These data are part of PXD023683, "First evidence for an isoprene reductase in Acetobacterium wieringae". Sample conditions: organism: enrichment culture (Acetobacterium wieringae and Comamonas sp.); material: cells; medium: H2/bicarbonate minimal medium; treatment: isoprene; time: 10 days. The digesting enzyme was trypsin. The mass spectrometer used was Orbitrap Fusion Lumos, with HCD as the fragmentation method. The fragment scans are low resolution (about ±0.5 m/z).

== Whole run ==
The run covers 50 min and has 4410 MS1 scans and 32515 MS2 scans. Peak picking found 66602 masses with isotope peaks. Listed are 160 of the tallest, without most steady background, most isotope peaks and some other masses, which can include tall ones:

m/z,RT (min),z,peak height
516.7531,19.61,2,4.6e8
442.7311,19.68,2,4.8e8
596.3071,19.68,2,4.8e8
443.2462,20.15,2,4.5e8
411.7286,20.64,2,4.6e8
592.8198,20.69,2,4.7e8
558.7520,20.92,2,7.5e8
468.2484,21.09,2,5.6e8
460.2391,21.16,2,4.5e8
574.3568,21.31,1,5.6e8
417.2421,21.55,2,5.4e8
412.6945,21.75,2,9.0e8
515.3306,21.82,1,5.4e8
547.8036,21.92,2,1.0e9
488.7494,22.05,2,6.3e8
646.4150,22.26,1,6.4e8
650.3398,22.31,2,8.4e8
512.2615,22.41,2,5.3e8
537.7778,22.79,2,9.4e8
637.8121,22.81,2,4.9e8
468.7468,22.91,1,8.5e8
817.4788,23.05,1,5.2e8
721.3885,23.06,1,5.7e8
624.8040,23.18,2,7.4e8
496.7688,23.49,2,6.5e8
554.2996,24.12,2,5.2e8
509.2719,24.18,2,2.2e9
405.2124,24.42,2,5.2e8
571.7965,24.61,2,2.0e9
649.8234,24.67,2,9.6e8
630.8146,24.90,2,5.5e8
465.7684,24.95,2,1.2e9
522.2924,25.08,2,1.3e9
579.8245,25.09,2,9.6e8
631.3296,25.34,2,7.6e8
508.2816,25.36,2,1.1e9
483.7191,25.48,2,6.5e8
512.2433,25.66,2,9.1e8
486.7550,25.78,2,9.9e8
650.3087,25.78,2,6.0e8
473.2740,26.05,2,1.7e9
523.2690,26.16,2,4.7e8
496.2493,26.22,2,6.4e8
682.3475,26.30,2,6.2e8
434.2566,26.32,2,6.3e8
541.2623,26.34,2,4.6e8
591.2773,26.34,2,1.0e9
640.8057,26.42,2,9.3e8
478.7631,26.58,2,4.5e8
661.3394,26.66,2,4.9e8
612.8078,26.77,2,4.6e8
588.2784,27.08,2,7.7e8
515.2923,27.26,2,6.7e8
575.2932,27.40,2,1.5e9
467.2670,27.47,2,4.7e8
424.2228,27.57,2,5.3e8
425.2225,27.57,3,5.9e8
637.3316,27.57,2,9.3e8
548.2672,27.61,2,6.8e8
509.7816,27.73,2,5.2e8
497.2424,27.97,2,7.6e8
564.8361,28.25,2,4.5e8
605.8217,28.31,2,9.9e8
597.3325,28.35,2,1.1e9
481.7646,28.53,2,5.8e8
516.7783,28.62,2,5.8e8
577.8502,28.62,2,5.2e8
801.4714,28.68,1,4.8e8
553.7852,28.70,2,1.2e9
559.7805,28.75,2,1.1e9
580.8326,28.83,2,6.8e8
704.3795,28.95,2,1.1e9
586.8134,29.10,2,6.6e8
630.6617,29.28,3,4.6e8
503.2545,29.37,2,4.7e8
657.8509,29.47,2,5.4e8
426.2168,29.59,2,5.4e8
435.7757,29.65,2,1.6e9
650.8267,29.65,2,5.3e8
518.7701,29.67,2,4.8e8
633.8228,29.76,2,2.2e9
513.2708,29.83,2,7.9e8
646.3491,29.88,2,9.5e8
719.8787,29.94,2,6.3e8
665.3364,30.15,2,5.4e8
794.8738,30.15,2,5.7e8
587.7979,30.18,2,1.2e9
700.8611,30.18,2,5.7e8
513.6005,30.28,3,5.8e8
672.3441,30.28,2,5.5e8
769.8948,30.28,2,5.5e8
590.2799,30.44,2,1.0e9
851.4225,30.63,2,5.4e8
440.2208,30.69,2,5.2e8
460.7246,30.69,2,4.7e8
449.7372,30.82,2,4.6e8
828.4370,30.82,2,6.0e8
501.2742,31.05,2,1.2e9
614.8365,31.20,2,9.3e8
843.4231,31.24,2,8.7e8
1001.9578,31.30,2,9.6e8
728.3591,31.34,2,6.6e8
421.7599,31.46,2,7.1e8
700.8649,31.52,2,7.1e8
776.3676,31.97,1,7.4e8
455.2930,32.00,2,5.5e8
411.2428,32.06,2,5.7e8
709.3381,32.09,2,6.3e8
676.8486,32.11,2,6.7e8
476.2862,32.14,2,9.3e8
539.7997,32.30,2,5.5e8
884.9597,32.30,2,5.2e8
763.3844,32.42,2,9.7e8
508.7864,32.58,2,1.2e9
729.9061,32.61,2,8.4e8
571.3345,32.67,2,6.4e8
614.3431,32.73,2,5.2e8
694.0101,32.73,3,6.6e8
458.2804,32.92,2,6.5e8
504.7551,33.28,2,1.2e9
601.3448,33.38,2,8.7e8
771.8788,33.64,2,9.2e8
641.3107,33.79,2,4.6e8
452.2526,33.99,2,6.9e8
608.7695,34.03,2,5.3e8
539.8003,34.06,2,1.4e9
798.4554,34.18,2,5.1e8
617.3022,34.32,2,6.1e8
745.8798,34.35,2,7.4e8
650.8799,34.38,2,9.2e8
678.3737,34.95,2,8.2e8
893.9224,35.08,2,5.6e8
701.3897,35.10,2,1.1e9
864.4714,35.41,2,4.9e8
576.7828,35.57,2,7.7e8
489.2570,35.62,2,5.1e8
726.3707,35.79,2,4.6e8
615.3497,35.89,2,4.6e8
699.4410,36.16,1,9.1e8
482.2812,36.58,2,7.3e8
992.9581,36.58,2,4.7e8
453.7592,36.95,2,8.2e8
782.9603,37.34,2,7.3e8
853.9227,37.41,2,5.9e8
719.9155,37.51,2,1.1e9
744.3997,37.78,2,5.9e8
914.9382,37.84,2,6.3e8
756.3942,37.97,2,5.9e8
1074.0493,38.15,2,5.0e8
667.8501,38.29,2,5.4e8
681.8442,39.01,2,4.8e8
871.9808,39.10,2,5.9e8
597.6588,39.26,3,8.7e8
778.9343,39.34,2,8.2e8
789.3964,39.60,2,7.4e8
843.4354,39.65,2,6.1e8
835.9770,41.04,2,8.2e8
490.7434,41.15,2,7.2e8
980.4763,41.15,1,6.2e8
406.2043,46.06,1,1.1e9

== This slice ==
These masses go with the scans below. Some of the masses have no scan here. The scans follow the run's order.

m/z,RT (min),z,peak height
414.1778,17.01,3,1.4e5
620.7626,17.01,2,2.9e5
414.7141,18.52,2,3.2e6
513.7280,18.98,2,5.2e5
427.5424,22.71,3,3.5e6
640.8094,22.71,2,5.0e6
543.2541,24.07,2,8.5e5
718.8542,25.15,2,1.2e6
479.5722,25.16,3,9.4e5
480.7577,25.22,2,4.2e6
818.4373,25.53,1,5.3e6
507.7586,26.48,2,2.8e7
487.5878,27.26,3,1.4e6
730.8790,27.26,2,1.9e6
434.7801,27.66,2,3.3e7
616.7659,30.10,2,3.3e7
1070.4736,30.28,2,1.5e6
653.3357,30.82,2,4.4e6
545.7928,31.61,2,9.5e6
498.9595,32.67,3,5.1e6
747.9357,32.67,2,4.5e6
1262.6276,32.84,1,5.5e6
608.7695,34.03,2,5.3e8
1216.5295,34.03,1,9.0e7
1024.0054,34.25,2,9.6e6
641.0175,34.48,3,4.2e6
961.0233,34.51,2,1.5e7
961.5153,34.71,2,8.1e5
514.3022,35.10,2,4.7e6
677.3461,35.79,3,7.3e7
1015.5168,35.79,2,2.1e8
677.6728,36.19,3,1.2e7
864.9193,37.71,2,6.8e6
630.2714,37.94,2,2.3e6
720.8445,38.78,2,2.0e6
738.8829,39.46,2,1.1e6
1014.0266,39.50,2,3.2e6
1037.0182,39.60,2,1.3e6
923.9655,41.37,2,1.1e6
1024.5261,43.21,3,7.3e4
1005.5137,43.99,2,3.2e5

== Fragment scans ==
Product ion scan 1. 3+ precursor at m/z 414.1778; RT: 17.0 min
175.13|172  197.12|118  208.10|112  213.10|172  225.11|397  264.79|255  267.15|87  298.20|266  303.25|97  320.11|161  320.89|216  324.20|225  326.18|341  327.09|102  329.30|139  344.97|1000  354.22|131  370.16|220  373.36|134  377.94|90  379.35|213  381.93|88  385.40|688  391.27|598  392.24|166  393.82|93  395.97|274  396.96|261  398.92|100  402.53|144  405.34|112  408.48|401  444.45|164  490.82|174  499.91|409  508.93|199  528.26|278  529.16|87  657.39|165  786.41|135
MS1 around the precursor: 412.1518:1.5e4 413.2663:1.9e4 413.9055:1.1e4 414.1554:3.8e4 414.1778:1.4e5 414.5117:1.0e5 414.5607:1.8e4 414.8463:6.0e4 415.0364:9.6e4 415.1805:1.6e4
Ions assigned: y1 at 175.13, y3 at 391.27, y4 at 528.26, y4^2 at 264.79, y5 at 657.39, y5^2 at 329.30, y6 at 786.41, y6^2 at 393.82, y7^2 at 444.45, y8^2 at 508.93, y9^3 at 385.40, b2 at 225.11, b3 at 354.22, y8-H2O^2 at 499.91, a2 at 197.12, a3 at 326.18, parent-H2O^3 at 408.48, y3 M+1 at 392.24, y4 M+1 at 529.16
Potential peptides:
1. SHETEEHSER: 99%

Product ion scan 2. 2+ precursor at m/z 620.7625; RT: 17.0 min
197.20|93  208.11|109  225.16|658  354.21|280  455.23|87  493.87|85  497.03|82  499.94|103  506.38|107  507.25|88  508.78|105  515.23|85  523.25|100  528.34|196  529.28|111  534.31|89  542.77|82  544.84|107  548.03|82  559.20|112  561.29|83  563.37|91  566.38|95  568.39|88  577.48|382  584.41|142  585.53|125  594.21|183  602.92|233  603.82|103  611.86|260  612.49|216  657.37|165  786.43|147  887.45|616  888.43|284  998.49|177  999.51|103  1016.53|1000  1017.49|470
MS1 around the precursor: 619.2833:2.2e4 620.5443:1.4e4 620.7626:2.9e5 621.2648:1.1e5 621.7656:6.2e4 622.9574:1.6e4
Same neutral mass as scan 1, in a different charge state and at about the same time. Recurring here: that scan's b2, b3, y4, y5, y6 and y8^2.
Ions assigned: y4 at 528.34, y5 at 657.37, y6 at 786.43, y7 at 887.45, y8 at 1016.53, y8^2 at 508.78, y9^2 at 577.48, b2 at 225.16, b3 at 354.21, b4 at 455.23, b5 at 584.41, y8-H2O at 998.49, b5-H2O at 566.38, a2 at 197.20, parent-H2O^2 at 611.86, y7 M+1 at 888.43, y8 M+1 at 1017.49
Potential peptides:
1. SHETEEHSER: 99%

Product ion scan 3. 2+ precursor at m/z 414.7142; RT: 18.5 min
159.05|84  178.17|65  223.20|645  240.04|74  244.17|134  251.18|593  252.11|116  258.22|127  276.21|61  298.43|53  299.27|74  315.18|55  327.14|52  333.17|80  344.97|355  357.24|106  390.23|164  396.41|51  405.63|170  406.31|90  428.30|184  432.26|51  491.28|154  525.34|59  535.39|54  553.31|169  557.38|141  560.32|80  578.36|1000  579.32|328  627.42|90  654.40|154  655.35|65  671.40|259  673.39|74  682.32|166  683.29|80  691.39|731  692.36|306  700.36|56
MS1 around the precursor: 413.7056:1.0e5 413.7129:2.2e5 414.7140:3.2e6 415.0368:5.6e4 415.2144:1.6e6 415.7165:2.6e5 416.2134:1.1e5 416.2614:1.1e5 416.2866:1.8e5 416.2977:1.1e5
Ions assigned: y2 at 276.21, y3 at 333.17, y4 at 390.23, y5 at 491.28, y6 at 578.36, y7 at 691.39, b2 at 251.18, b6 at 553.31, b7 at 682.32, y2-H2O at 258.22, y3-H2O at 315.18, y6-H2O at 560.32, y7-H2O at 673.39, b6-H2O at 535.39, a2 at 223.20, a6 at 525.34, parent-H2O^2 at 405.63, y6 M+1 at 579.32, b7 M+1 at 683.29, y7 M+1 at 692.36
Potential peptides:
1. HLSTGGEK: 99%

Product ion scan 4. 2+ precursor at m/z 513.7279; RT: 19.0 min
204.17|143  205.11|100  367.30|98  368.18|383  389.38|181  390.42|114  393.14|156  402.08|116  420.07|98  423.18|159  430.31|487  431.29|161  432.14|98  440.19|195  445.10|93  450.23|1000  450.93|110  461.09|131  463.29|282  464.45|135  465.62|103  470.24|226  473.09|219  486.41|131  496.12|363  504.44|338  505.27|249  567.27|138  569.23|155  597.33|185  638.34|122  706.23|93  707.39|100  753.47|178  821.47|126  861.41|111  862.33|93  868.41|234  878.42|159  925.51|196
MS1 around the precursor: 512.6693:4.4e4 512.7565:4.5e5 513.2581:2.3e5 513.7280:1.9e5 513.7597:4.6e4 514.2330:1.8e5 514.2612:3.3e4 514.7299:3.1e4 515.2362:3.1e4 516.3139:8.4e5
Ions assigned: y2 at 204.17, y4 at 430.31, y5 at 567.27, y6 at 638.34, y7 at 753.47, y8 at 868.41, y9 at 925.51, y9^2 at 463.29, b6 at 597.33, parent-H2O^2 at 504.44, y4 M+1 at 431.29
Potential peptides:
1. TGDDAHPEGK: 99%

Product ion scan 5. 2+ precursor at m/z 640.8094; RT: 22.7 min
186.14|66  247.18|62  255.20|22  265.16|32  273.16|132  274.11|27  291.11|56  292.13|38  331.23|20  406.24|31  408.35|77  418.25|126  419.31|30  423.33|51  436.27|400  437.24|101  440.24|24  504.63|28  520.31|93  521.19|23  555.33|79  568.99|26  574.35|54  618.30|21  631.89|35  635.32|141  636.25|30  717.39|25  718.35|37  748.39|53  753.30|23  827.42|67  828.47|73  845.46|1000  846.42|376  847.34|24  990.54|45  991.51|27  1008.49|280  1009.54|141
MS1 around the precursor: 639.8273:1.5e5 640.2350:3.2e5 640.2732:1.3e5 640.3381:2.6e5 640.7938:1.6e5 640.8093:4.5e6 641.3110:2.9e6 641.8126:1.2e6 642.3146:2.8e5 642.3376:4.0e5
Ions assigned: y3 at 291.11, y4 at 406.24, y5 at 520.31, y6 at 635.32, y7 at 748.39, y8 at 845.46, y8^2 at 423.33, y9 at 1008.49, y10^2 at 568.99, b3 at 273.16, b4 at 436.27, y6-NH3 at 618.30, y8-H2O at 827.42, y8-NH3 at 828.47, b3-H2O at 255.20, b4-H2O at 418.25, a4 at 408.35, parent-H2O^2 at 631.89, b4 M+1 at 437.24, y5 M+1 at 521.19, y6 M+1 at 636.25, y8 M+1 at 846.42, y9 M+1 at 1009.54
Potential peptides:
1. SGKYPIDNDGSK: 99%

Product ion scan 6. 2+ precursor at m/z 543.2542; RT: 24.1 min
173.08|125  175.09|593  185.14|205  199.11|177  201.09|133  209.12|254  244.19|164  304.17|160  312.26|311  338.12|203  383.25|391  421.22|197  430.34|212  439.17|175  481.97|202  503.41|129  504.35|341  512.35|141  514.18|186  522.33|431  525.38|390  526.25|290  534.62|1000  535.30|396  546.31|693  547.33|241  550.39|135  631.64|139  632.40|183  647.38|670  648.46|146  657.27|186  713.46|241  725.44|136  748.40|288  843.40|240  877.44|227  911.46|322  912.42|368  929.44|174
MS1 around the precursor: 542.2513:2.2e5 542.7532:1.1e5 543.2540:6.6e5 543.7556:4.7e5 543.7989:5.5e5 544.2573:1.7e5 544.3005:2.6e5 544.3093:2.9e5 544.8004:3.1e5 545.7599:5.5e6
Ions assigned: y1 at 175.09, y2 at 312.26, y3 at 383.25, y4 at 546.31, y5 at 647.38, y6 at 748.40, y7 at 877.44, b2 at 209.12, b3 at 338.12, b4 at 439.17, b8 at 911.46, y7-H2O^2 at 430.34, b4-H2O at 421.22, b5-H2O at 522.33, parent-H2O^2 at 534.62, y4 M+1 at 547.33, y5 M+1 at 648.46
Potential peptides:
1. [-17.0265]-QPETTYAHR: 98%

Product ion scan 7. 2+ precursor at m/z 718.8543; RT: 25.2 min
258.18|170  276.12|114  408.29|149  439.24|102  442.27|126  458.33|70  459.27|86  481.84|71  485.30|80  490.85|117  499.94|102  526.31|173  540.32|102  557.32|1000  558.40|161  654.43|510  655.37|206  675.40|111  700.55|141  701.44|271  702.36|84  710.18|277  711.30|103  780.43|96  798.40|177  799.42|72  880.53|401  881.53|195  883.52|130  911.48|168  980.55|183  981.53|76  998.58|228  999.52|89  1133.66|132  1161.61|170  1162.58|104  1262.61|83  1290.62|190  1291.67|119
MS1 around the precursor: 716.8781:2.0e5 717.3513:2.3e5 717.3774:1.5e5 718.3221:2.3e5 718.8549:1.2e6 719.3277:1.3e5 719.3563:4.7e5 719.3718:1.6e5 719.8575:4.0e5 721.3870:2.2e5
Ions assigned: y2 at 276.12, y3 at 439.24, y4 at 526.31, y8 at 880.53, b4 at 442.27, b5 at 557.32, b6 at 654.43, b8 at 798.40, b9 at 911.48, b10 at 998.58, b10^2 at 499.94, b11 at 1161.61, b12 at 1290.62, y2-H2O at 258.18, b5-NH3 at 540.32, b8-H2O at 780.43, b10-H2O at 980.55, a9 at 883.52, a11 at 1133.66, y12-H2O or a12 at 1262.61, parent-H2O^2 at 710.18, b5 M+1 at 558.40, b6 M+1 at 655.37, b8 M+1 at 799.42, y8 M+1 at 881.53, b10 M+1 at 999.52, b11 M+1 at 1162.58, b12 M+1 at 1291.67
Potential peptides:
1. RVGEDPGSISYEK: 99%

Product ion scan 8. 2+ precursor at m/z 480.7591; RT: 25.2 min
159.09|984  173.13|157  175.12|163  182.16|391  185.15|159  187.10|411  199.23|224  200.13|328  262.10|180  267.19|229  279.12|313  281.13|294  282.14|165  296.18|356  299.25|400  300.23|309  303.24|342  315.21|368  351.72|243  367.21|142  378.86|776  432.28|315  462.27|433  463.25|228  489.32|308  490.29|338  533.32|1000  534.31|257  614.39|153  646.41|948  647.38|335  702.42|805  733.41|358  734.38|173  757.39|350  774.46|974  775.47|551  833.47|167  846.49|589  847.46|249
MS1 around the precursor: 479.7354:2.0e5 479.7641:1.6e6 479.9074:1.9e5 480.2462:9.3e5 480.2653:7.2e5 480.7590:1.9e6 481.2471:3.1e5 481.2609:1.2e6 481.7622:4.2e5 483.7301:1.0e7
Ions assigned: y1 at 175.12, y3 at 303.24, y4 at 432.28, y5 at 533.32, y5^2 at 267.19, y6 at 646.41, y7 at 774.46, b2 at 187.10, b3 at 315.21, a2 at 159.09, y5 M+1 at 534.31, y6 M+1 at 647.38, y7 M+1 at 775.47
Potential peptides:
1. SVQLTEAGR: 95%

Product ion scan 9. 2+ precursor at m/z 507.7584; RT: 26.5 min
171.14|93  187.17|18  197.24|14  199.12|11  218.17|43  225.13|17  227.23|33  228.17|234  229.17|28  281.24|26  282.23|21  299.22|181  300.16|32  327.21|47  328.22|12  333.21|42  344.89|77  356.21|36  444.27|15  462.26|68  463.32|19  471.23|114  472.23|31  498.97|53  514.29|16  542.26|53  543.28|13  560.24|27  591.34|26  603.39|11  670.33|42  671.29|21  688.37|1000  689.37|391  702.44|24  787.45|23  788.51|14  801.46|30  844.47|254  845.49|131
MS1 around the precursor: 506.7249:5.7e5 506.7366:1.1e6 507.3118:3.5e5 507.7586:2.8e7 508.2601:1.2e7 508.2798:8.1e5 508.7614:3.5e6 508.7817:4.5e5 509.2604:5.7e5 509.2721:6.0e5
Ions assigned: y2 at 218.17, y3 at 333.21, y4 at 462.26, y5 at 591.34, y6 at 688.37, y6^2 at 344.89, y7 at 787.45, y8 at 844.47, b2 at 171.14, b3 at 228.17, b4 at 327.21, y6-H2O at 670.33, a4 at 299.22, parent-H2O^2 at 498.97, y4 M+1 at 463.32, y6 M+1 at 689.37, y7 M+1 at 788.51, y8 M+1 at 845.49
Potential peptides:
1. GIGVPEEDAK: 99%

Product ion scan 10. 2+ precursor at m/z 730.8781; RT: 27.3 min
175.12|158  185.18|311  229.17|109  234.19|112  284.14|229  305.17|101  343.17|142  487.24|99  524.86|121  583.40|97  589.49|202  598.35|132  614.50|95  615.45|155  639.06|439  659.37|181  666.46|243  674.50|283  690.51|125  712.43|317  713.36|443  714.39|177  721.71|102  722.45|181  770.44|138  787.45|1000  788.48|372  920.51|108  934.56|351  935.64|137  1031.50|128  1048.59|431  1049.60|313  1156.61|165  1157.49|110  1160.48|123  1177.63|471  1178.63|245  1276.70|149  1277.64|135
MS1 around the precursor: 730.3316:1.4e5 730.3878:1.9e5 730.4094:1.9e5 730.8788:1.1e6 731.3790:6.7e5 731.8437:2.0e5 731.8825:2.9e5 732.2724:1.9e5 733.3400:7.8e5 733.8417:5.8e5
Ions assigned: y2 at 234.19, y3 at 305.17, y6 at 690.51, y7 at 787.45, y8 at 934.56, y9 at 1048.59, y9^2 at 524.86, y10 at 1177.63, y10^2 at 589.49, y11 at 1276.70, y11^2 at 639.06, b2 at 185.18, b3 at 284.14, b10 at 1156.61, b11^2 at 614.50, y7-NH3 at 770.44, y9-NH3 at 1031.50, b6 or y12^2 at 674.50, y7 M+1 at 788.48, y8 M+1 at 935.64, y9 M+1 at 1049.60, b10 M+1 at 1157.49, y10 M+1 at 1178.63, y11 M+1 at 1277.64
Potential peptides:
1. LAVENFPNRDASK: 99%

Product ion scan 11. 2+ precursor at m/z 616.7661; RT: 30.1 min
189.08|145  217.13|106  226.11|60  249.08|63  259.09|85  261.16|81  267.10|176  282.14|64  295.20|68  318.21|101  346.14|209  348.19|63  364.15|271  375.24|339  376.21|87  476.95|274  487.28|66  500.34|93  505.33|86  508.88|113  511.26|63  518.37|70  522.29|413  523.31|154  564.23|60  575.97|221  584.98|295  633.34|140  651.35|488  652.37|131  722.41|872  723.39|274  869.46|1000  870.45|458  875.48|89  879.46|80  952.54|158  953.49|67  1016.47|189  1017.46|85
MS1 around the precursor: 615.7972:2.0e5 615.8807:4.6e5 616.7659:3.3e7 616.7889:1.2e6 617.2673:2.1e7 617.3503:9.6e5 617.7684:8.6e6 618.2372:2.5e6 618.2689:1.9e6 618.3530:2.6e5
Ions assigned: y2 at 261.16, y3 at 318.21, y4 at 375.24, y5 at 522.29, y6 at 651.35, y7 at 722.41, y8 at 869.46, y9 at 1016.47, y9^2 at 508.88, b2 at 217.13, b3 at 364.15, b4 at 511.26, y5-NH3 at 505.33, y6-H2O at 633.34, b3-H2O at 346.14, b5-H2O at 564.23, a2 at 189.08, y4 M+1 at 376.21, y5 M+1 at 523.31, y6 M+1 at 652.37, y7 M+1 at 723.39, y8 M+1 at 870.45, y9 M+1 at 1017.46
Potential peptides:
1. DTM[+15.9949]FAEFGGNK: 99%

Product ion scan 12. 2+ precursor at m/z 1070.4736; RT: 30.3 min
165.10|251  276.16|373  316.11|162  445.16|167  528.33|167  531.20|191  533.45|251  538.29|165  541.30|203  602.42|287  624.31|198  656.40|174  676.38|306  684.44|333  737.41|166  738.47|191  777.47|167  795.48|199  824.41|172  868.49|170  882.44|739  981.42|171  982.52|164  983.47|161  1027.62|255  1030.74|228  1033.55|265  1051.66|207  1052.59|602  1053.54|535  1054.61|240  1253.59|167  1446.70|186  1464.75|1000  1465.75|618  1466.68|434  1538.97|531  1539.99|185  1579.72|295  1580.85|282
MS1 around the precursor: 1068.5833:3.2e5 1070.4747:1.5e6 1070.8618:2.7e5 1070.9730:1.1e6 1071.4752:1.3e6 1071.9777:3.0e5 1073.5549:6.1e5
Ions assigned: y6 at 738.47, y7 at 795.48, y8 at 882.44, y9 at 981.42, y10 at 1052.59, y13^2 at 684.44, y14 at 1464.75, y15 at 1579.72, y17^2 at 868.49, b6 at 676.38, y7-H2O at 777.47, y14-H2O at 1446.70, b4-NH3 at 445.16, a5 at 533.45, y2 or b2 at 276.16, y14 M+1 at 1465.75, y15 M+1 at 1580.85
Potential peptides:
1. FQEGVDPDAEAVSGETMTEK: 98%

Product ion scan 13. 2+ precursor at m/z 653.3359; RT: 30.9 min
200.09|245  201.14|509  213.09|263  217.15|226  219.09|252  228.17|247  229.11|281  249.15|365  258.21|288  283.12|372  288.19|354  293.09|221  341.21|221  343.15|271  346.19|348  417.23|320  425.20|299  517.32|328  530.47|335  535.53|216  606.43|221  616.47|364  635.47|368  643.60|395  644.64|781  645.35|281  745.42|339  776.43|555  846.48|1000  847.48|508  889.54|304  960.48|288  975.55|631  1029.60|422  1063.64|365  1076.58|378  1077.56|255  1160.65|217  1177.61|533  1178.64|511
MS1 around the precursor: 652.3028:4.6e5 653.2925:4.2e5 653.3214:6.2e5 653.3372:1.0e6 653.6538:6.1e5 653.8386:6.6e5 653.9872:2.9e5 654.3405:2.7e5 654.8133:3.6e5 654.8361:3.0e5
Ions assigned: y3 at 346.19, y4 at 417.23, y5 at 530.47, y6 at 643.60, y10 at 1063.64, y11 at 1177.61, b7 at 776.43, b8 at 889.54, b9 at 960.48, y2-NH3 at 258.21, y11-NH3 at 1160.65, b3-NH3 at 341.21, b6-H2O at 645.35, parent-H2O^2 at 644.64
Potential peptides:
1. KNDCAMLLAAQK: 99%

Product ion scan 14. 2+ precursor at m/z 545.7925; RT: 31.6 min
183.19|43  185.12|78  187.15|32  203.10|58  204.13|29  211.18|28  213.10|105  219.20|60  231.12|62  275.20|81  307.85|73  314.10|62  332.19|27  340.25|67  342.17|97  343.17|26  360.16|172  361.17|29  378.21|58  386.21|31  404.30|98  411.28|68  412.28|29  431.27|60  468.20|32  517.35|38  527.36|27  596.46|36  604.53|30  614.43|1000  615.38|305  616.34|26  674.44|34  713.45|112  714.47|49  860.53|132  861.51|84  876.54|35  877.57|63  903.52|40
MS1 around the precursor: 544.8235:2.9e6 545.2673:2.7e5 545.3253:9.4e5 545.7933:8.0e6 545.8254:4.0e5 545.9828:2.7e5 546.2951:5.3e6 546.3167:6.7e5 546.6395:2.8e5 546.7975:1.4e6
Ions assigned: y2 at 204.13, y3 at 275.20, y4 at 404.30, y5 at 517.35, y6 at 614.43, y6^2 at 307.85, y7 at 713.45, y8 at 860.53, b2 at 231.12, b3 at 378.21, y2-NH3 at 187.15, y4-H2O at 386.21, y6-H2O at 596.46, b2-H2O at 213.10, b3-H2O at 360.16, a2 at 203.10, y6 M+1 at 615.38, y7 M+1 at 714.47, y8 M+1 at 861.51
Potential peptides:
1. ETFVPIEAGK: 99%

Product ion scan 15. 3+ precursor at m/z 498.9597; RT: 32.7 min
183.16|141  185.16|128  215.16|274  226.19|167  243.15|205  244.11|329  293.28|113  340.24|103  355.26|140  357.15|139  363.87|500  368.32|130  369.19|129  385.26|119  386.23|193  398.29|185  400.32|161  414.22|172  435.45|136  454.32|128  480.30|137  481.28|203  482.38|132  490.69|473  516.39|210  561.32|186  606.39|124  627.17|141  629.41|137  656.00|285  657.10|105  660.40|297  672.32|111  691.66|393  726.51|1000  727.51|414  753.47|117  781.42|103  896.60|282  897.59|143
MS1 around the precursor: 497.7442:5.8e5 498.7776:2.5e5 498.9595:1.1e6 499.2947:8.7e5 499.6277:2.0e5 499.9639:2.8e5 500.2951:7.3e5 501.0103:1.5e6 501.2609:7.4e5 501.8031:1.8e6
Ions assigned: y4 at 516.39, y5 at 629.41, y6 at 726.51, y6^2 at 363.87, y8 at 896.60, y11^2 at 627.17, y12^2 at 691.66, b2 at 243.15, b3 at 357.15, b7^2 at 385.26, b9^2 at 490.69, b9-H2O^2 at 481.28, a2 at 215.16, y6 M+1 at 727.51, y8 M+1 at 897.59
Potential peptides:
1. IENELGIPIVNKR: 99%

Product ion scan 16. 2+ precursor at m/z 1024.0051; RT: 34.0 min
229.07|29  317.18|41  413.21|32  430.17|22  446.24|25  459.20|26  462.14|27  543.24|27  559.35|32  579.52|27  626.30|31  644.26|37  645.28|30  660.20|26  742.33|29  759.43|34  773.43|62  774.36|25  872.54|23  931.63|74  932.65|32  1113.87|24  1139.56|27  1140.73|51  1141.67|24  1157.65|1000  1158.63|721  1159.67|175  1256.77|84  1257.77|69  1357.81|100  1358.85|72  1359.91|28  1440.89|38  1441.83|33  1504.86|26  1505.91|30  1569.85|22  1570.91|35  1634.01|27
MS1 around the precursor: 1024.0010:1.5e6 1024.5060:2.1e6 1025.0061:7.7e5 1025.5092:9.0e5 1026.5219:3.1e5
Ions assigned: y3 at 317.18, y4 at 446.24, y5 at 559.35, y9 at 931.63, y11 at 1157.65, y11^2 at 579.52, y12 at 1256.77, y13 at 1357.81, y14 at 1504.86, b5 at 543.24, y11-H2O at 1139.56, y11-NH3 at 1140.73, y9 M+1 at 932.65, y11-NH3 M+1 at 1141.67, y11 M+1 at 1158.63, y12 M+1 at 1257.77, y13 M+1 at 1358.85, y14 M+1 at 1505.91
Potential peptides:
1. IN[+0.9840]GQEM[+15.9949]TVPEGTTILEAAR: 95%

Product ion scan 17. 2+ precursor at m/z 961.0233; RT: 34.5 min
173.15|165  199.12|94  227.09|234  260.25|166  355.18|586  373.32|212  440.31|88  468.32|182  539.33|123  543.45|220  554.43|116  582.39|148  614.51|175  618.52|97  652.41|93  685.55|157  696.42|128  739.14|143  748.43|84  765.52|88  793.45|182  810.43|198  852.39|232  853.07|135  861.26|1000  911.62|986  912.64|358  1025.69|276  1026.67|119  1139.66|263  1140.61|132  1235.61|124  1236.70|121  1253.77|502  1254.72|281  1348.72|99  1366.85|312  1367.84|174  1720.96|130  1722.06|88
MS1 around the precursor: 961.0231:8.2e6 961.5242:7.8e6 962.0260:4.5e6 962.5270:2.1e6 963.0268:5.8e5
Ions assigned: y2 at 260.25, y3 at 373.32, y5 at 543.45, y6 at 614.51, y7 at 685.55, y9 at 911.62, y10 at 1025.69, y11 at 1139.66, y12 at 1253.77, y13 at 1366.85, y16 at 1720.96, y16^2 at 861.26, y4-H2O at 468.32, y12-H2O^2 at 618.52, y14-H2O^2 at 739.14, b7-NH3 at 765.52, a2 at 173.15, y9 M+1 at 912.64, y10 M+1 at 1026.67, y11 M+1 at 1140.61, y12 M+1 at 1254.72, y13 M+1 at 1367.84, y16 M+1 at 1722.06
Potential peptides:
1. TVPEQLNNNPEAAGIILK: 99%

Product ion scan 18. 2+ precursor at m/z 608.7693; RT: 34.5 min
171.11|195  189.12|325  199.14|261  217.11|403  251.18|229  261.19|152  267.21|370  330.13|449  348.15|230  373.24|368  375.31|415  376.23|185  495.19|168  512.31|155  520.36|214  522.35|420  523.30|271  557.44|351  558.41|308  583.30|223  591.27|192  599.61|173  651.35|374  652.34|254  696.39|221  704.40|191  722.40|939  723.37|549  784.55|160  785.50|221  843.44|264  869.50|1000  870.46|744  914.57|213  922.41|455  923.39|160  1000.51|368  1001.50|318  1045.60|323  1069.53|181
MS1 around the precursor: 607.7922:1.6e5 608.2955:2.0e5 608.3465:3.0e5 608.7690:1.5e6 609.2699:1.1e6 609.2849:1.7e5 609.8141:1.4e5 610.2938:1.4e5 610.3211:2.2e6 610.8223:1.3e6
Relative to scan 11, the neutral mass is about 15.99 Da lighter. The peaks in common include scan 11's b2, y2, y4, y5, y6, y7 and y8. Moved by the same mass: that scan's b3 to 348.15, b4 to 495.19, y9 to 1000.51.
Ions assigned: y2 at 261.19, y4 at 375.31, y5 at 522.35, y6 at 651.35, y7 at 722.40, y8 at 869.50, y9 at 1000.51, b2 at 217.11, b3 at 348.15, b4 at 495.19, y7-H2O at 704.40, b2-H2O at 199.14, b3-H2O at 330.13, a2 at 189.12, y7 M+1 at 723.37
Potential peptides:
1. DTMFAEFGGNK: 99%

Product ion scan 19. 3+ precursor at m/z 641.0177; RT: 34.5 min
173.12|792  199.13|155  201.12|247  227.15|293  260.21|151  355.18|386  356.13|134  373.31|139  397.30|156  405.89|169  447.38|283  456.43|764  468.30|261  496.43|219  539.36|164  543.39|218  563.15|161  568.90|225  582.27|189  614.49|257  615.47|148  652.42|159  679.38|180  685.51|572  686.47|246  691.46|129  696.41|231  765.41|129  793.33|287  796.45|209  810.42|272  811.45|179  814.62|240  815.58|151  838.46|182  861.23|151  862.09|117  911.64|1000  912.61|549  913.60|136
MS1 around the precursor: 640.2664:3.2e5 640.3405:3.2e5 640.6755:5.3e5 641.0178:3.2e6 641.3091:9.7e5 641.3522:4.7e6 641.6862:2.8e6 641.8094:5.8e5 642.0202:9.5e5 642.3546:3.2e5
The same neutral mass as scan 17, at another charge and at about the same time. Shared peaks include scan 17's y2, y3, y5, y6, y7, y9 and y16^2.
Ions assigned: y2 at 260.21, y3 at 373.31, y5 at 543.39, y6 at 614.49, y7 at 685.51, y8 at 814.62, y9 at 911.64, y9^2 at 456.43, y16^2 at 861.23, b2 at 201.12, b7-NH3 at 765.41, a2 at 173.12, y7 M+1 at 686.47, y8 M+1 at 815.58, y9 M+1 at 912.61
Potential peptides:
1. TVPEQLNNNPEAAGIILK: 90%

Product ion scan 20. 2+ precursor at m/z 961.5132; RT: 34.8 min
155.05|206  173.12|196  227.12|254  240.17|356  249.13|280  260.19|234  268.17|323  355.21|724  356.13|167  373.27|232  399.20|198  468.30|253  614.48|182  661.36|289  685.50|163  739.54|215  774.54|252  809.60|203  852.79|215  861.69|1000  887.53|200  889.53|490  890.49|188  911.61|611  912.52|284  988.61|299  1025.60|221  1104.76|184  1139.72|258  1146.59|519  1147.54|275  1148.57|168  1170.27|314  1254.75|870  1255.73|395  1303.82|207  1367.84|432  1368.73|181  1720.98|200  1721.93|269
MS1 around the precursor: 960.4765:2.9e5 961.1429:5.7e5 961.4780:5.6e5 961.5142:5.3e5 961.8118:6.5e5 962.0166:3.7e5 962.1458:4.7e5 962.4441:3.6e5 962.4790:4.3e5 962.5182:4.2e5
Compared with scan 17, this peptide measures about 0.98 Da heavier. The peaks in common include that scan's y2, y3, y6, y7, y9, y10, y11 and y16^2.
Ions assigned: y2 at 260.19, y3 at 373.27, y6 at 614.48, y7 at 685.50, y9 at 911.61, y10 at 1025.60, y11 at 1139.72, y12 at 1254.75, y13 at 1367.84, y16 at 1721.93, y16^2 at 861.69, y3-H2O at 355.21, y4-H2O at 468.30, y14-H2O^2 at 739.54, a2 at 173.12, a4 at 399.20, y3-H2O M+1 at 356.13, y9 M+1 at 912.52, y12 M+1 at 1255.73, y13 M+1 at 1368.73
Potential peptides:
1. TVPEQLN[+0.9840]NNPEAAGIILK: 90%
2. TVPEQLNN[+0.9840]NPEAAGIILK: 10%
The fragments leave the site open.

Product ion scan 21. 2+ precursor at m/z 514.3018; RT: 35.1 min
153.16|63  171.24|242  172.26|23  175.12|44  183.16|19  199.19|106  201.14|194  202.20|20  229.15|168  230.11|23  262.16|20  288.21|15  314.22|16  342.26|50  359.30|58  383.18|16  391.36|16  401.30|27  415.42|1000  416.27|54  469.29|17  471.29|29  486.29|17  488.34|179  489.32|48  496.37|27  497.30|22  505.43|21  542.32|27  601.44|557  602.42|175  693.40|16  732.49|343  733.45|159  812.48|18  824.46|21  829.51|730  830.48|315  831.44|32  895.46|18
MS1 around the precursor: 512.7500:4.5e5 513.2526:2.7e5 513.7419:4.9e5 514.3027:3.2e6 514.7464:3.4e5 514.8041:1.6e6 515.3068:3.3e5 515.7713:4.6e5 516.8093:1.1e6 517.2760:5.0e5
Ions assigned: y1 at 175.12, y2 at 288.21, y3 at 359.30, y4 at 488.34, y5 at 601.44, y6 at 732.49, y7 at 829.51, y7^2 at 415.42, b2 at 199.19, y3-NH3 at 342.26, y4-NH3 at 471.29, a2 at 171.24, parent-H2O^2 at 505.43, y4 M+1 at 489.32, y5 M+1 at 602.42, y6 M+1 at 733.45, y7 M+1 at 830.48
Potential peptides:
1. VVPMIEAIR: 99%

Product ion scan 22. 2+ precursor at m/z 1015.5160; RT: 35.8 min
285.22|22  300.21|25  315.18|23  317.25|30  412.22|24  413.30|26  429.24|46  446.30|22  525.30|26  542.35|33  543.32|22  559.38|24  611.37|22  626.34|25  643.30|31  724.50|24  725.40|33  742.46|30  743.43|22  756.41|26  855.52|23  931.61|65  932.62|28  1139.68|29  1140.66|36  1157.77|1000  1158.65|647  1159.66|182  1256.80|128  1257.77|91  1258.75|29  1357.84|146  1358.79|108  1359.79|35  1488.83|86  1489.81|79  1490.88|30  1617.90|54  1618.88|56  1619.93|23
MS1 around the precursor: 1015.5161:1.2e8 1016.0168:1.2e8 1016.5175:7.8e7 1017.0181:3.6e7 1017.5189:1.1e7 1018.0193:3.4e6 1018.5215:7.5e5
Relative to scan 16, this peptide measures about 16.98 Da lighter. Shared peaks include scan 16's y3, y4, y5, y9, y11, y12 and y13.
Ions assigned: y3 at 317.25, y4 at 446.30, y5 at 559.38, y9 at 931.61, y11 at 1157.77, y12 at 1256.80, y13 at 1357.84, y14 at 1488.83, y15 at 1617.90, b3 at 285.22, b4 at 413.30, y3-NH3 at 300.21, y4-NH3 at 429.24, y11-NH3 at 1140.66, b5-NH3 at 525.30, b7-H2O at 756.41, b8-H2O at 855.52, y9 M+1 at 932.62, y11 M+1 at 1158.65, y12 M+1 at 1257.77, y14 M+1 at 1489.81, y15 M+1 at 1618.88
Potential peptides:
1. INGQEMTVPEGTTILEAAR: 99%

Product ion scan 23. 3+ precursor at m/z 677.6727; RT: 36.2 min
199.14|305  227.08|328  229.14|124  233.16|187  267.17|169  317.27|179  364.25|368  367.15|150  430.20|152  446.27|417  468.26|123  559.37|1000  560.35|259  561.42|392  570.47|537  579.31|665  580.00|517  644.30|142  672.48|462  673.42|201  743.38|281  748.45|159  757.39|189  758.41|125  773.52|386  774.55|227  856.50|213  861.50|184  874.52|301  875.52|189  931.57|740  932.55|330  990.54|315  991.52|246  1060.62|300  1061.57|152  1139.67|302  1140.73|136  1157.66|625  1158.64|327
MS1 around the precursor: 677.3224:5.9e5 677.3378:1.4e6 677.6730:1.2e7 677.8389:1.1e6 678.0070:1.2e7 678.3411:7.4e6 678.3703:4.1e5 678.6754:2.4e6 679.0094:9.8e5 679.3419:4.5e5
Compared with scan 22, the neutral mass is about 0.98 Da heavier. Shared peaks include that scan's y3, y4, y5, y9 and y11.
Ions assigned: y3 at 317.27, y4 at 446.27, y5 at 559.37, y6 at 672.48, y7 at 773.52, y8 at 874.52, y9 at 931.57, y10 at 1060.62, y11 at 1157.66, b2 at 229.14, b7-H2O at 757.39, b11-H2O^2 or y11-H2O^2 at 570.47, b11^2 or y11^2 at 579.31, y8-H2O or b8-H2O at 856.50, y5 M+1 at 560.35, y6 M+1 at 673.42, y7 M+1 at 774.55, y8 M+1 at 875.52, y9 M+1 at 932.55, y10 M+1 at 1061.57, y11 M+1 at 1158.64
Potential peptides:
1. IN[+0.9840]GQEMTVPEGTTILEAAR: 80%

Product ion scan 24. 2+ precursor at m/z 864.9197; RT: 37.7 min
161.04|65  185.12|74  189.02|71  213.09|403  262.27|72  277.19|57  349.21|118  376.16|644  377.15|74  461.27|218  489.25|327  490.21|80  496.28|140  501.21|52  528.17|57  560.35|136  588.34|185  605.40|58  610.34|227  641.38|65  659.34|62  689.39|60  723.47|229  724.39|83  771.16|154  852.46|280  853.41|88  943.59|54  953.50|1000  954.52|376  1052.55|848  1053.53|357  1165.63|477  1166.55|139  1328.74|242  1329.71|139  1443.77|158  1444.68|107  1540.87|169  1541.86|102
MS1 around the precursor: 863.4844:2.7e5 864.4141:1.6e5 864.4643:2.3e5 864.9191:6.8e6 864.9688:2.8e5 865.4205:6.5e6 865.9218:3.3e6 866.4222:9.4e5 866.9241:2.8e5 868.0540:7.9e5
Ions assigned: y2 at 262.27, y3 at 349.21, y4 at 496.28, y5 at 610.34, y6 at 723.47, y7 at 852.46, y8 at 953.50, y9 at 1052.55, y10 at 1165.63, y11 at 1328.74, y12 at 1443.77, y13 at 1540.87, y13^2 at 771.16, b2 at 189.02, b6-H2O at 659.34, a2 at 161.04, y6 M+1 at 724.39, y7 M+1 at 853.41, y8 M+1 at 954.52, y9 M+1 at 1053.53, y10 M+1 at 1166.55, y11 M+1 at 1329.71, y12 M+1 at 1444.68, y13 M+1 at 1541.86
Potential peptides:
1. STPDYLVTELNFSDK: 99%

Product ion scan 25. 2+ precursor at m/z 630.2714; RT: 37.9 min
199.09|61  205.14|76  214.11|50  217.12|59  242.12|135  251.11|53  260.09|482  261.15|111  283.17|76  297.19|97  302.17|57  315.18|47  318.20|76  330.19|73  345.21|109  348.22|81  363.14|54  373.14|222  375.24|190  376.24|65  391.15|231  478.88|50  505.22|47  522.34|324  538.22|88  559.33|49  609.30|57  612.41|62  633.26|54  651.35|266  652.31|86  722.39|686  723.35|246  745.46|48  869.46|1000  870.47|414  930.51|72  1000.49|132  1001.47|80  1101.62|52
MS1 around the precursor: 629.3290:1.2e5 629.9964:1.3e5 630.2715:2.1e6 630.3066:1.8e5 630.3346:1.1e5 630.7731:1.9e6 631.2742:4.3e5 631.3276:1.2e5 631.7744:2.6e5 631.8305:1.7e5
Against scan 18, the neutral mass is about 43.00 Da heavier. The peaks in common include scan 18's y2, y4, y5, y6, y7, y8 and y9. Moved by the same mass: scan 18's b2 to 260.09, b3 to 391.15, b4 to 538.22.
Ions assigned: y2 at 261.15, y3 at 318.20, y4 at 375.24, y5 at 522.34, y6 at 651.35, y7 at 722.39, y8 at 869.46, y9 at 1000.49, y10 at 1101.62, b2 at 260.09, b3 at 391.15, b4 at 538.22, b5 at 609.30, y5-NH3 at 505.22, y6-H2O at 633.26, b2-H2O at 242.12, b3-H2O at 373.14, a3 at 363.14, y4 M+1 at 376.24, y6 M+1 at 652.31, y7 M+1 at 723.35, y8 M+1 at 870.47, y9 M+1 at 1001.47
Potential peptides:
1. [+43.0058]-DTMFAEFGGNK: 85%

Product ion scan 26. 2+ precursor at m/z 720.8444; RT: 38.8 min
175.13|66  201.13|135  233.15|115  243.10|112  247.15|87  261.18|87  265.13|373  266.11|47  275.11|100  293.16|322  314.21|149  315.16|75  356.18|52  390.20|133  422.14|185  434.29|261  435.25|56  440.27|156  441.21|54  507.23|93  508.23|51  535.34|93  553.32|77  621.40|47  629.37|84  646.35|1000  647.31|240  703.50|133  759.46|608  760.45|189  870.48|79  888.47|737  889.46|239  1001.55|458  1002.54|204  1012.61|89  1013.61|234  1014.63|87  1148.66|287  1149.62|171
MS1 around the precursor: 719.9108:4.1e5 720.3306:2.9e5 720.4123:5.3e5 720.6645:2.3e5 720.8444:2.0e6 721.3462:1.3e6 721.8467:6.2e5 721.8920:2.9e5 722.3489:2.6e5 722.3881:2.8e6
Ions assigned: y1 at 175.13, y3 at 434.29, y5 at 646.35, y6 at 759.46, y7 at 888.47, y8 at 1001.55, y9 at 1148.66, b2 at 293.16, b3 at 440.27, b4 at 553.32, y5-NH3 at 629.37, y7-H2O at 870.48, b2-H2O at 275.11, b3-H2O at 422.14, b4-H2O at 535.34, a2 at 265.13, y3 M+1 at 435.25, b3 M+1 at 441.21, y5 M+1 at 647.31, y6 M+1 at 760.45, y7 M+1 at 889.46, y8 M+1 at 1002.54, y9 M+1 at 1149.62
Potential peptides:
1. EYFLELPDMQR: 99%

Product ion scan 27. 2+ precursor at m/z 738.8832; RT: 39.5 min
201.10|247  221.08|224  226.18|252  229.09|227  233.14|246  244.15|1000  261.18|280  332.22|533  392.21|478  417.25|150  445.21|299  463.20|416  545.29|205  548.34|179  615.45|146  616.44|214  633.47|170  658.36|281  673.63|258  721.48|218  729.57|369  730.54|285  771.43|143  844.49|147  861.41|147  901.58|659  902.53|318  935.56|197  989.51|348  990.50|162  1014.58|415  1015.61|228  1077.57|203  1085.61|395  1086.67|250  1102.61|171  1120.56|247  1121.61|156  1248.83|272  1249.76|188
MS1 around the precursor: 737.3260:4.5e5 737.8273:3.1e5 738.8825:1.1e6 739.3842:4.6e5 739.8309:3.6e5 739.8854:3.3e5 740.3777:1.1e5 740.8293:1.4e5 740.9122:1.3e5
Ions assigned: y2 at 244.15, y5 at 616.44, y7 at 844.49, y8 at 901.58, y9 at 1014.58, y10 at 1085.61, y11 at 1248.83, y12^2 at 673.63, b2 at 229.09, b3 at 392.21, b4 at 463.20, b6 at 633.47, b8 at 861.41, b9 at 989.51, b10 at 1120.56, y2-H2O at 226.18, b4-H2O at 445.21, b10-H2O at 1102.61, a2 at 201.10, a5 at 548.34, parent-H2O^2 at 729.57, y8 M+1 at 902.53, b9 M+1 at 990.50, y9 M+1 at 1015.61, y10 M+1 at 1086.67, b10 M+1 at 1121.61, y11 M+1 at 1249.76
Potential peptides:
1. MPYALGLDQMIPK: 99%

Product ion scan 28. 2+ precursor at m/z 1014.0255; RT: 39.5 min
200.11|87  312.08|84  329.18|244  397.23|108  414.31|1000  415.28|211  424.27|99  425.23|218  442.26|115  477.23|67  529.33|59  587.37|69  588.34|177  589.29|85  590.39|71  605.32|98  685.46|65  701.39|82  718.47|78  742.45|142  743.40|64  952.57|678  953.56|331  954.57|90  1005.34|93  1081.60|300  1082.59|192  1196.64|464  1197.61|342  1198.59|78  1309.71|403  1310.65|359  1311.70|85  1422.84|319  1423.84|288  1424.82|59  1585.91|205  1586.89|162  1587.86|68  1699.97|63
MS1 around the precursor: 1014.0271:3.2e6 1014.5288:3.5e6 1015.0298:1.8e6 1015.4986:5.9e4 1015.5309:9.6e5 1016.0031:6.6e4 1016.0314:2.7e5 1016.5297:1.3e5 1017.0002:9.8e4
Ions assigned: y4 at 414.31, y5 at 529.33, y7 at 685.46, y8 at 742.45, y10 at 952.57, y10^2 at 477.23, y11 at 1081.60, y12 at 1196.64, y13 at 1309.71, y14 at 1422.84, y15 at 1585.91, b2 at 200.11, b3 at 329.18, b4 at 442.26, b5 at 605.32, b6 at 718.47, y4-NH3 at 397.23, b3-NH3 at 312.08, b4-H2O at 424.27, b4-NH3 at 425.23, b5-H2O at 587.37, b5-NH3 at 588.34, b6-NH3 at 701.39, parent-H2O^2 at 1005.34, y4 M+1 at 415.28, b5-NH3 M+1 at 589.29, y8 M+1 at 743.40, y10 M+1 at 953.56, y11 M+1 at 1082.59, y12 M+1 at 1197.61, y13 M+1 at 1310.65, y14 M+1 at 1423.84, y15 M+1 at 1586.89
Potential peptides:
1. QAELYLLDEPIGGVDPAAR: 99%

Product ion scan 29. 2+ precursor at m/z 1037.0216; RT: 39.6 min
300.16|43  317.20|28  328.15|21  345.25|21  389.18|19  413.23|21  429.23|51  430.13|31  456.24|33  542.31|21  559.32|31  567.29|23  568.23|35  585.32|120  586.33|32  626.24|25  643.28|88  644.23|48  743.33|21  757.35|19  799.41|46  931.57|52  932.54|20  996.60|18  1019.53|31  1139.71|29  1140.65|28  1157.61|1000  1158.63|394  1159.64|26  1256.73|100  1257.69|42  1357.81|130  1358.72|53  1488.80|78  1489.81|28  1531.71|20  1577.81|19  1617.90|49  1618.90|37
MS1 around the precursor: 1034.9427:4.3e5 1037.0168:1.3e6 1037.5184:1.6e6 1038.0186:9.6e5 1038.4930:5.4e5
Relative to scan 22, this peptide measures about 43.01 Da heavier. Recurring here: that scan's y3, y5, y9, y11, y12, y13, y14 and y15. Moved by the same mass: that scan's b3 to 328.15, b4 to 456.24.
Ions assigned: y3 at 317.20, y5 at 559.32, y9 at 931.57, y11 at 1157.61, y12 at 1256.73, y13 at 1357.81, y14 at 1488.80, y15 at 1617.90, b3 at 328.15, b4 at 456.24, b5 at 585.32, y4-NH3 at 429.23, y5-NH3 at 542.31, y11-H2O at 1139.71, b5-H2O at 567.29, b5-NH3 at 568.23, b7-H2O at 799.41, b9-NH3 at 996.60, b5 M+1 at 586.33, y9 M+1 at 932.54, y11 M+1 at 1158.63, y12 M+1 at 1257.69, y13 M+1 at 1358.72, y14 M+1 at 1489.81, y15 M+1 at 1618.90
Potential peptides:
1. [+43.0058]-INGQEMTVPEGTTILEAAR: 75%

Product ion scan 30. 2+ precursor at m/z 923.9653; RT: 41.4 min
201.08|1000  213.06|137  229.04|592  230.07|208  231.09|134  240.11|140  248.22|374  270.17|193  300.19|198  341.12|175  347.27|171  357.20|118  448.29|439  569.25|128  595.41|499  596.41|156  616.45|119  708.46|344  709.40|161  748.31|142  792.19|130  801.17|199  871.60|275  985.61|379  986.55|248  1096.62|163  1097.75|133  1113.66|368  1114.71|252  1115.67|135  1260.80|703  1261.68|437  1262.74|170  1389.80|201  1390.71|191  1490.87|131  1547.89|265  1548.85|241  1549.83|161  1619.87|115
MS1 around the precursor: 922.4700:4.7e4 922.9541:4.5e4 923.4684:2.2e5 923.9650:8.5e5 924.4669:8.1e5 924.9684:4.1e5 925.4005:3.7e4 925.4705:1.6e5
Ions assigned: y2 at 248.22, y3 at 347.27, y4 at 448.29, y5 at 595.41, y6 at 708.46, y7 at 871.60, y8 at 985.61, y9 at 1113.66, y10 at 1260.80, y11 at 1389.80, y12 at 1490.87, y13 at 1547.89, b2 at 229.04, b3 at 300.19, b4 at 357.20, y9-NH3 at 1096.62, y14-H2O^2 at 801.17, b6-H2O at 569.25, a2 at 201.08, y5 M+1 at 596.41, y6 M+1 at 709.40, y8 M+1 at 986.55, y9-NH3 M+1 at 1097.75, y9 M+1 at 1114.71, y10 M+1 at 1261.68, y11 M+1 at 1390.71, y13 M+1 at 1548.85
Potential peptides:
1. DIAGTEFQNYLFTVTK: 99%

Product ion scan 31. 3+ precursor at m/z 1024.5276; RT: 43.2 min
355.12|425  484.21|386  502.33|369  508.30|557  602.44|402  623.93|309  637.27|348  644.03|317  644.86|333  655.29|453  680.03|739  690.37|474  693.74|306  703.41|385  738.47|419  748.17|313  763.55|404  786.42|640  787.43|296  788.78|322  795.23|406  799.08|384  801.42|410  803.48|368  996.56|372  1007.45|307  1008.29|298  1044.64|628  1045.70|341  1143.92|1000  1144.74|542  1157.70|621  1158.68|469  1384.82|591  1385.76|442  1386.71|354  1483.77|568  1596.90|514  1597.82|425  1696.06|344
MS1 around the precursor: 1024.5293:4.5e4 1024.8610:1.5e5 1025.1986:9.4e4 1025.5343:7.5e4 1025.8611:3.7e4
Ions assigned: y4 at 508.30, y7 at 801.42, y10 at 1157.70, y12 at 1384.82, y13 at 1483.77, y14 at 1596.90, y14^2 at 799.08, y15 at 1696.06, y21^2 at 1143.92, b5 at 502.33, b9 at 786.42, b16^2 at 738.47, b17^2 at 795.23, b8-H2O at 655.29, b15-H2O^2 at 680.03, y9 or y19^2 at 1044.64, b9 M+1 at 787.43, y10 M+1 at 1158.68, y14 M+1 at 1597.82
Potential peptides:
1. EN[+0.9840]GVTGGGLPTYGTAVLVNIINEHGVYPTK: 80%

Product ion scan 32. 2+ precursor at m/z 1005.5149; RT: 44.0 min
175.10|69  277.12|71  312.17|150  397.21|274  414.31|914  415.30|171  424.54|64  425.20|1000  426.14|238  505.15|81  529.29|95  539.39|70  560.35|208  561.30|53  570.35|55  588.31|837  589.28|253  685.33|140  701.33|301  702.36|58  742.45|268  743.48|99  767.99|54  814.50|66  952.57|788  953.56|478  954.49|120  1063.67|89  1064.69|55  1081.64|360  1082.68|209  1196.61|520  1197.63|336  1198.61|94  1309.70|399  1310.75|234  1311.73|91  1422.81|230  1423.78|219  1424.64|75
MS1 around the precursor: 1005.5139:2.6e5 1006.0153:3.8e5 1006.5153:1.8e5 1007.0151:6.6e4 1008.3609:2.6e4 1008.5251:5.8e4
Against scan 28, this peptide measures about 17.02 Da lighter. Recurring here: that scan's y5, y7, y8, y10, y11, y12, y13 and y14. Shifted by that mass: that scan's b3 to 312.17, b4 to 425.20, b5 to 588.31, b6 to 701.33.
Ions assigned: y1 at 175.10, y4 at 414.31, y5 at 529.29, y7 at 685.33, y8 at 742.45, y10 at 952.57, y11 at 1081.64, y12 at 1196.61, y13 at 1309.70, y14 at 1422.81, b3 at 312.17, b4 at 425.20, b5 at 588.31, b6 at 701.33, b7 at 814.50, y11-H2O at 1063.67, b5-H2O at 570.35, a4 at 397.21, a5 at 560.35, y4 M+1 at 415.30, b4 M+1 at 426.14, b5 M+1 at 589.28, b6 M+1 at 702.36, y8 M+1 at 743.48, y10 M+1 at 953.56, y11-H2O M+1 at 1064.69, y11 M+1 at 1082.68, y12 M+1 at 1197.63, y13 M+1 at 1310.75, y14 M+1 at 1423.78
Potential peptides:
1. [-17.0265]-QAELYLLDEPIGGVDPAAR: 99%

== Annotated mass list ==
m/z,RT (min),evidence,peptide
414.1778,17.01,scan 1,SHETEEHSER
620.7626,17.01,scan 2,SHETEEHSER
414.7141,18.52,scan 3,HLSTGGEK
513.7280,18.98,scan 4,TGDDAHPEGK
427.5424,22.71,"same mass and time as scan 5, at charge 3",SGKYPIDNDGSK
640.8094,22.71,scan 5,SGKYPIDNDGSK
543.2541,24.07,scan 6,[-17.0265]-QPETTYAHR
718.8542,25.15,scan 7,RVGEDPGSISYEK
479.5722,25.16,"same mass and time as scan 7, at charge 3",RVGEDPGSISYEK
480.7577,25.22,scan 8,SVQLTEAGR
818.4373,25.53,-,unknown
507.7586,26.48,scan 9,GIGVPEEDAK
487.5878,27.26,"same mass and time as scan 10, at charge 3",LAVENFPNRDASK
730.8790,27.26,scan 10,LAVENFPNRDASK
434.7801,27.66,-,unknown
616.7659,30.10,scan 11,DTM[+15.9949]FAEFGGNK
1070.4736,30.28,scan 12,FQEGVDPDAEAVSGETMTEK
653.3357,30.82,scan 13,KNDCAMLLAAQK
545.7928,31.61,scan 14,ETFVPIEAGK
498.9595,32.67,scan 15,IENELGIPIVNKR
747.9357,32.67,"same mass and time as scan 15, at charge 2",IENELGIPIVNKR
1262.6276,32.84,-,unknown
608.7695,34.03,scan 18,DTMFAEFGGNK
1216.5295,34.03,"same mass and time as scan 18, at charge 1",DTMFAEFGGNK
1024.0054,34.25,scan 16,IN[+0.9840]GQEM[+15.9949]TVPEGTTILEAAR
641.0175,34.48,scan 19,TVPEQLNNNPEAAGIILK
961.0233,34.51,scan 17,TVPEQLNNNPEAAGIILK
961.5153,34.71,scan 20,TVPEQLN[+0.9840]NNPEAAGIILK (site uncertain)
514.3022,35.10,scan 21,VVPMIEAIR
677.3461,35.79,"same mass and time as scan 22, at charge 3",INGQEMTVPEGTTILEAAR
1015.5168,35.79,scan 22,INGQEMTVPEGTTILEAAR
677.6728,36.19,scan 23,IN[+0.9840]GQEMTVPEGTTILEAAR (uncertain)
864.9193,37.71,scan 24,STPDYLVTELNFSDK
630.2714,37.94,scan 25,[+43.0058]-DTMFAEFGGNK
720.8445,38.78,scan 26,EYFLELPDMQR
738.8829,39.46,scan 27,MPYALGLDQMIPK
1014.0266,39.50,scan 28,QAELYLLDEPIGGVDPAAR
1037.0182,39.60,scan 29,[+43.0058]-INGQEMTVPEGTTILEAAR (uncertain)
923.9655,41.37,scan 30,DIAGTEFQNYLFTVTK
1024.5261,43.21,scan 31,EN[+0.9840]GVTGGGLPTYGTAVLVNIINEHGVYPTK (uncertain)
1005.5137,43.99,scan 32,[-17.0265]-QAELYLLDEPIGGVDPAAR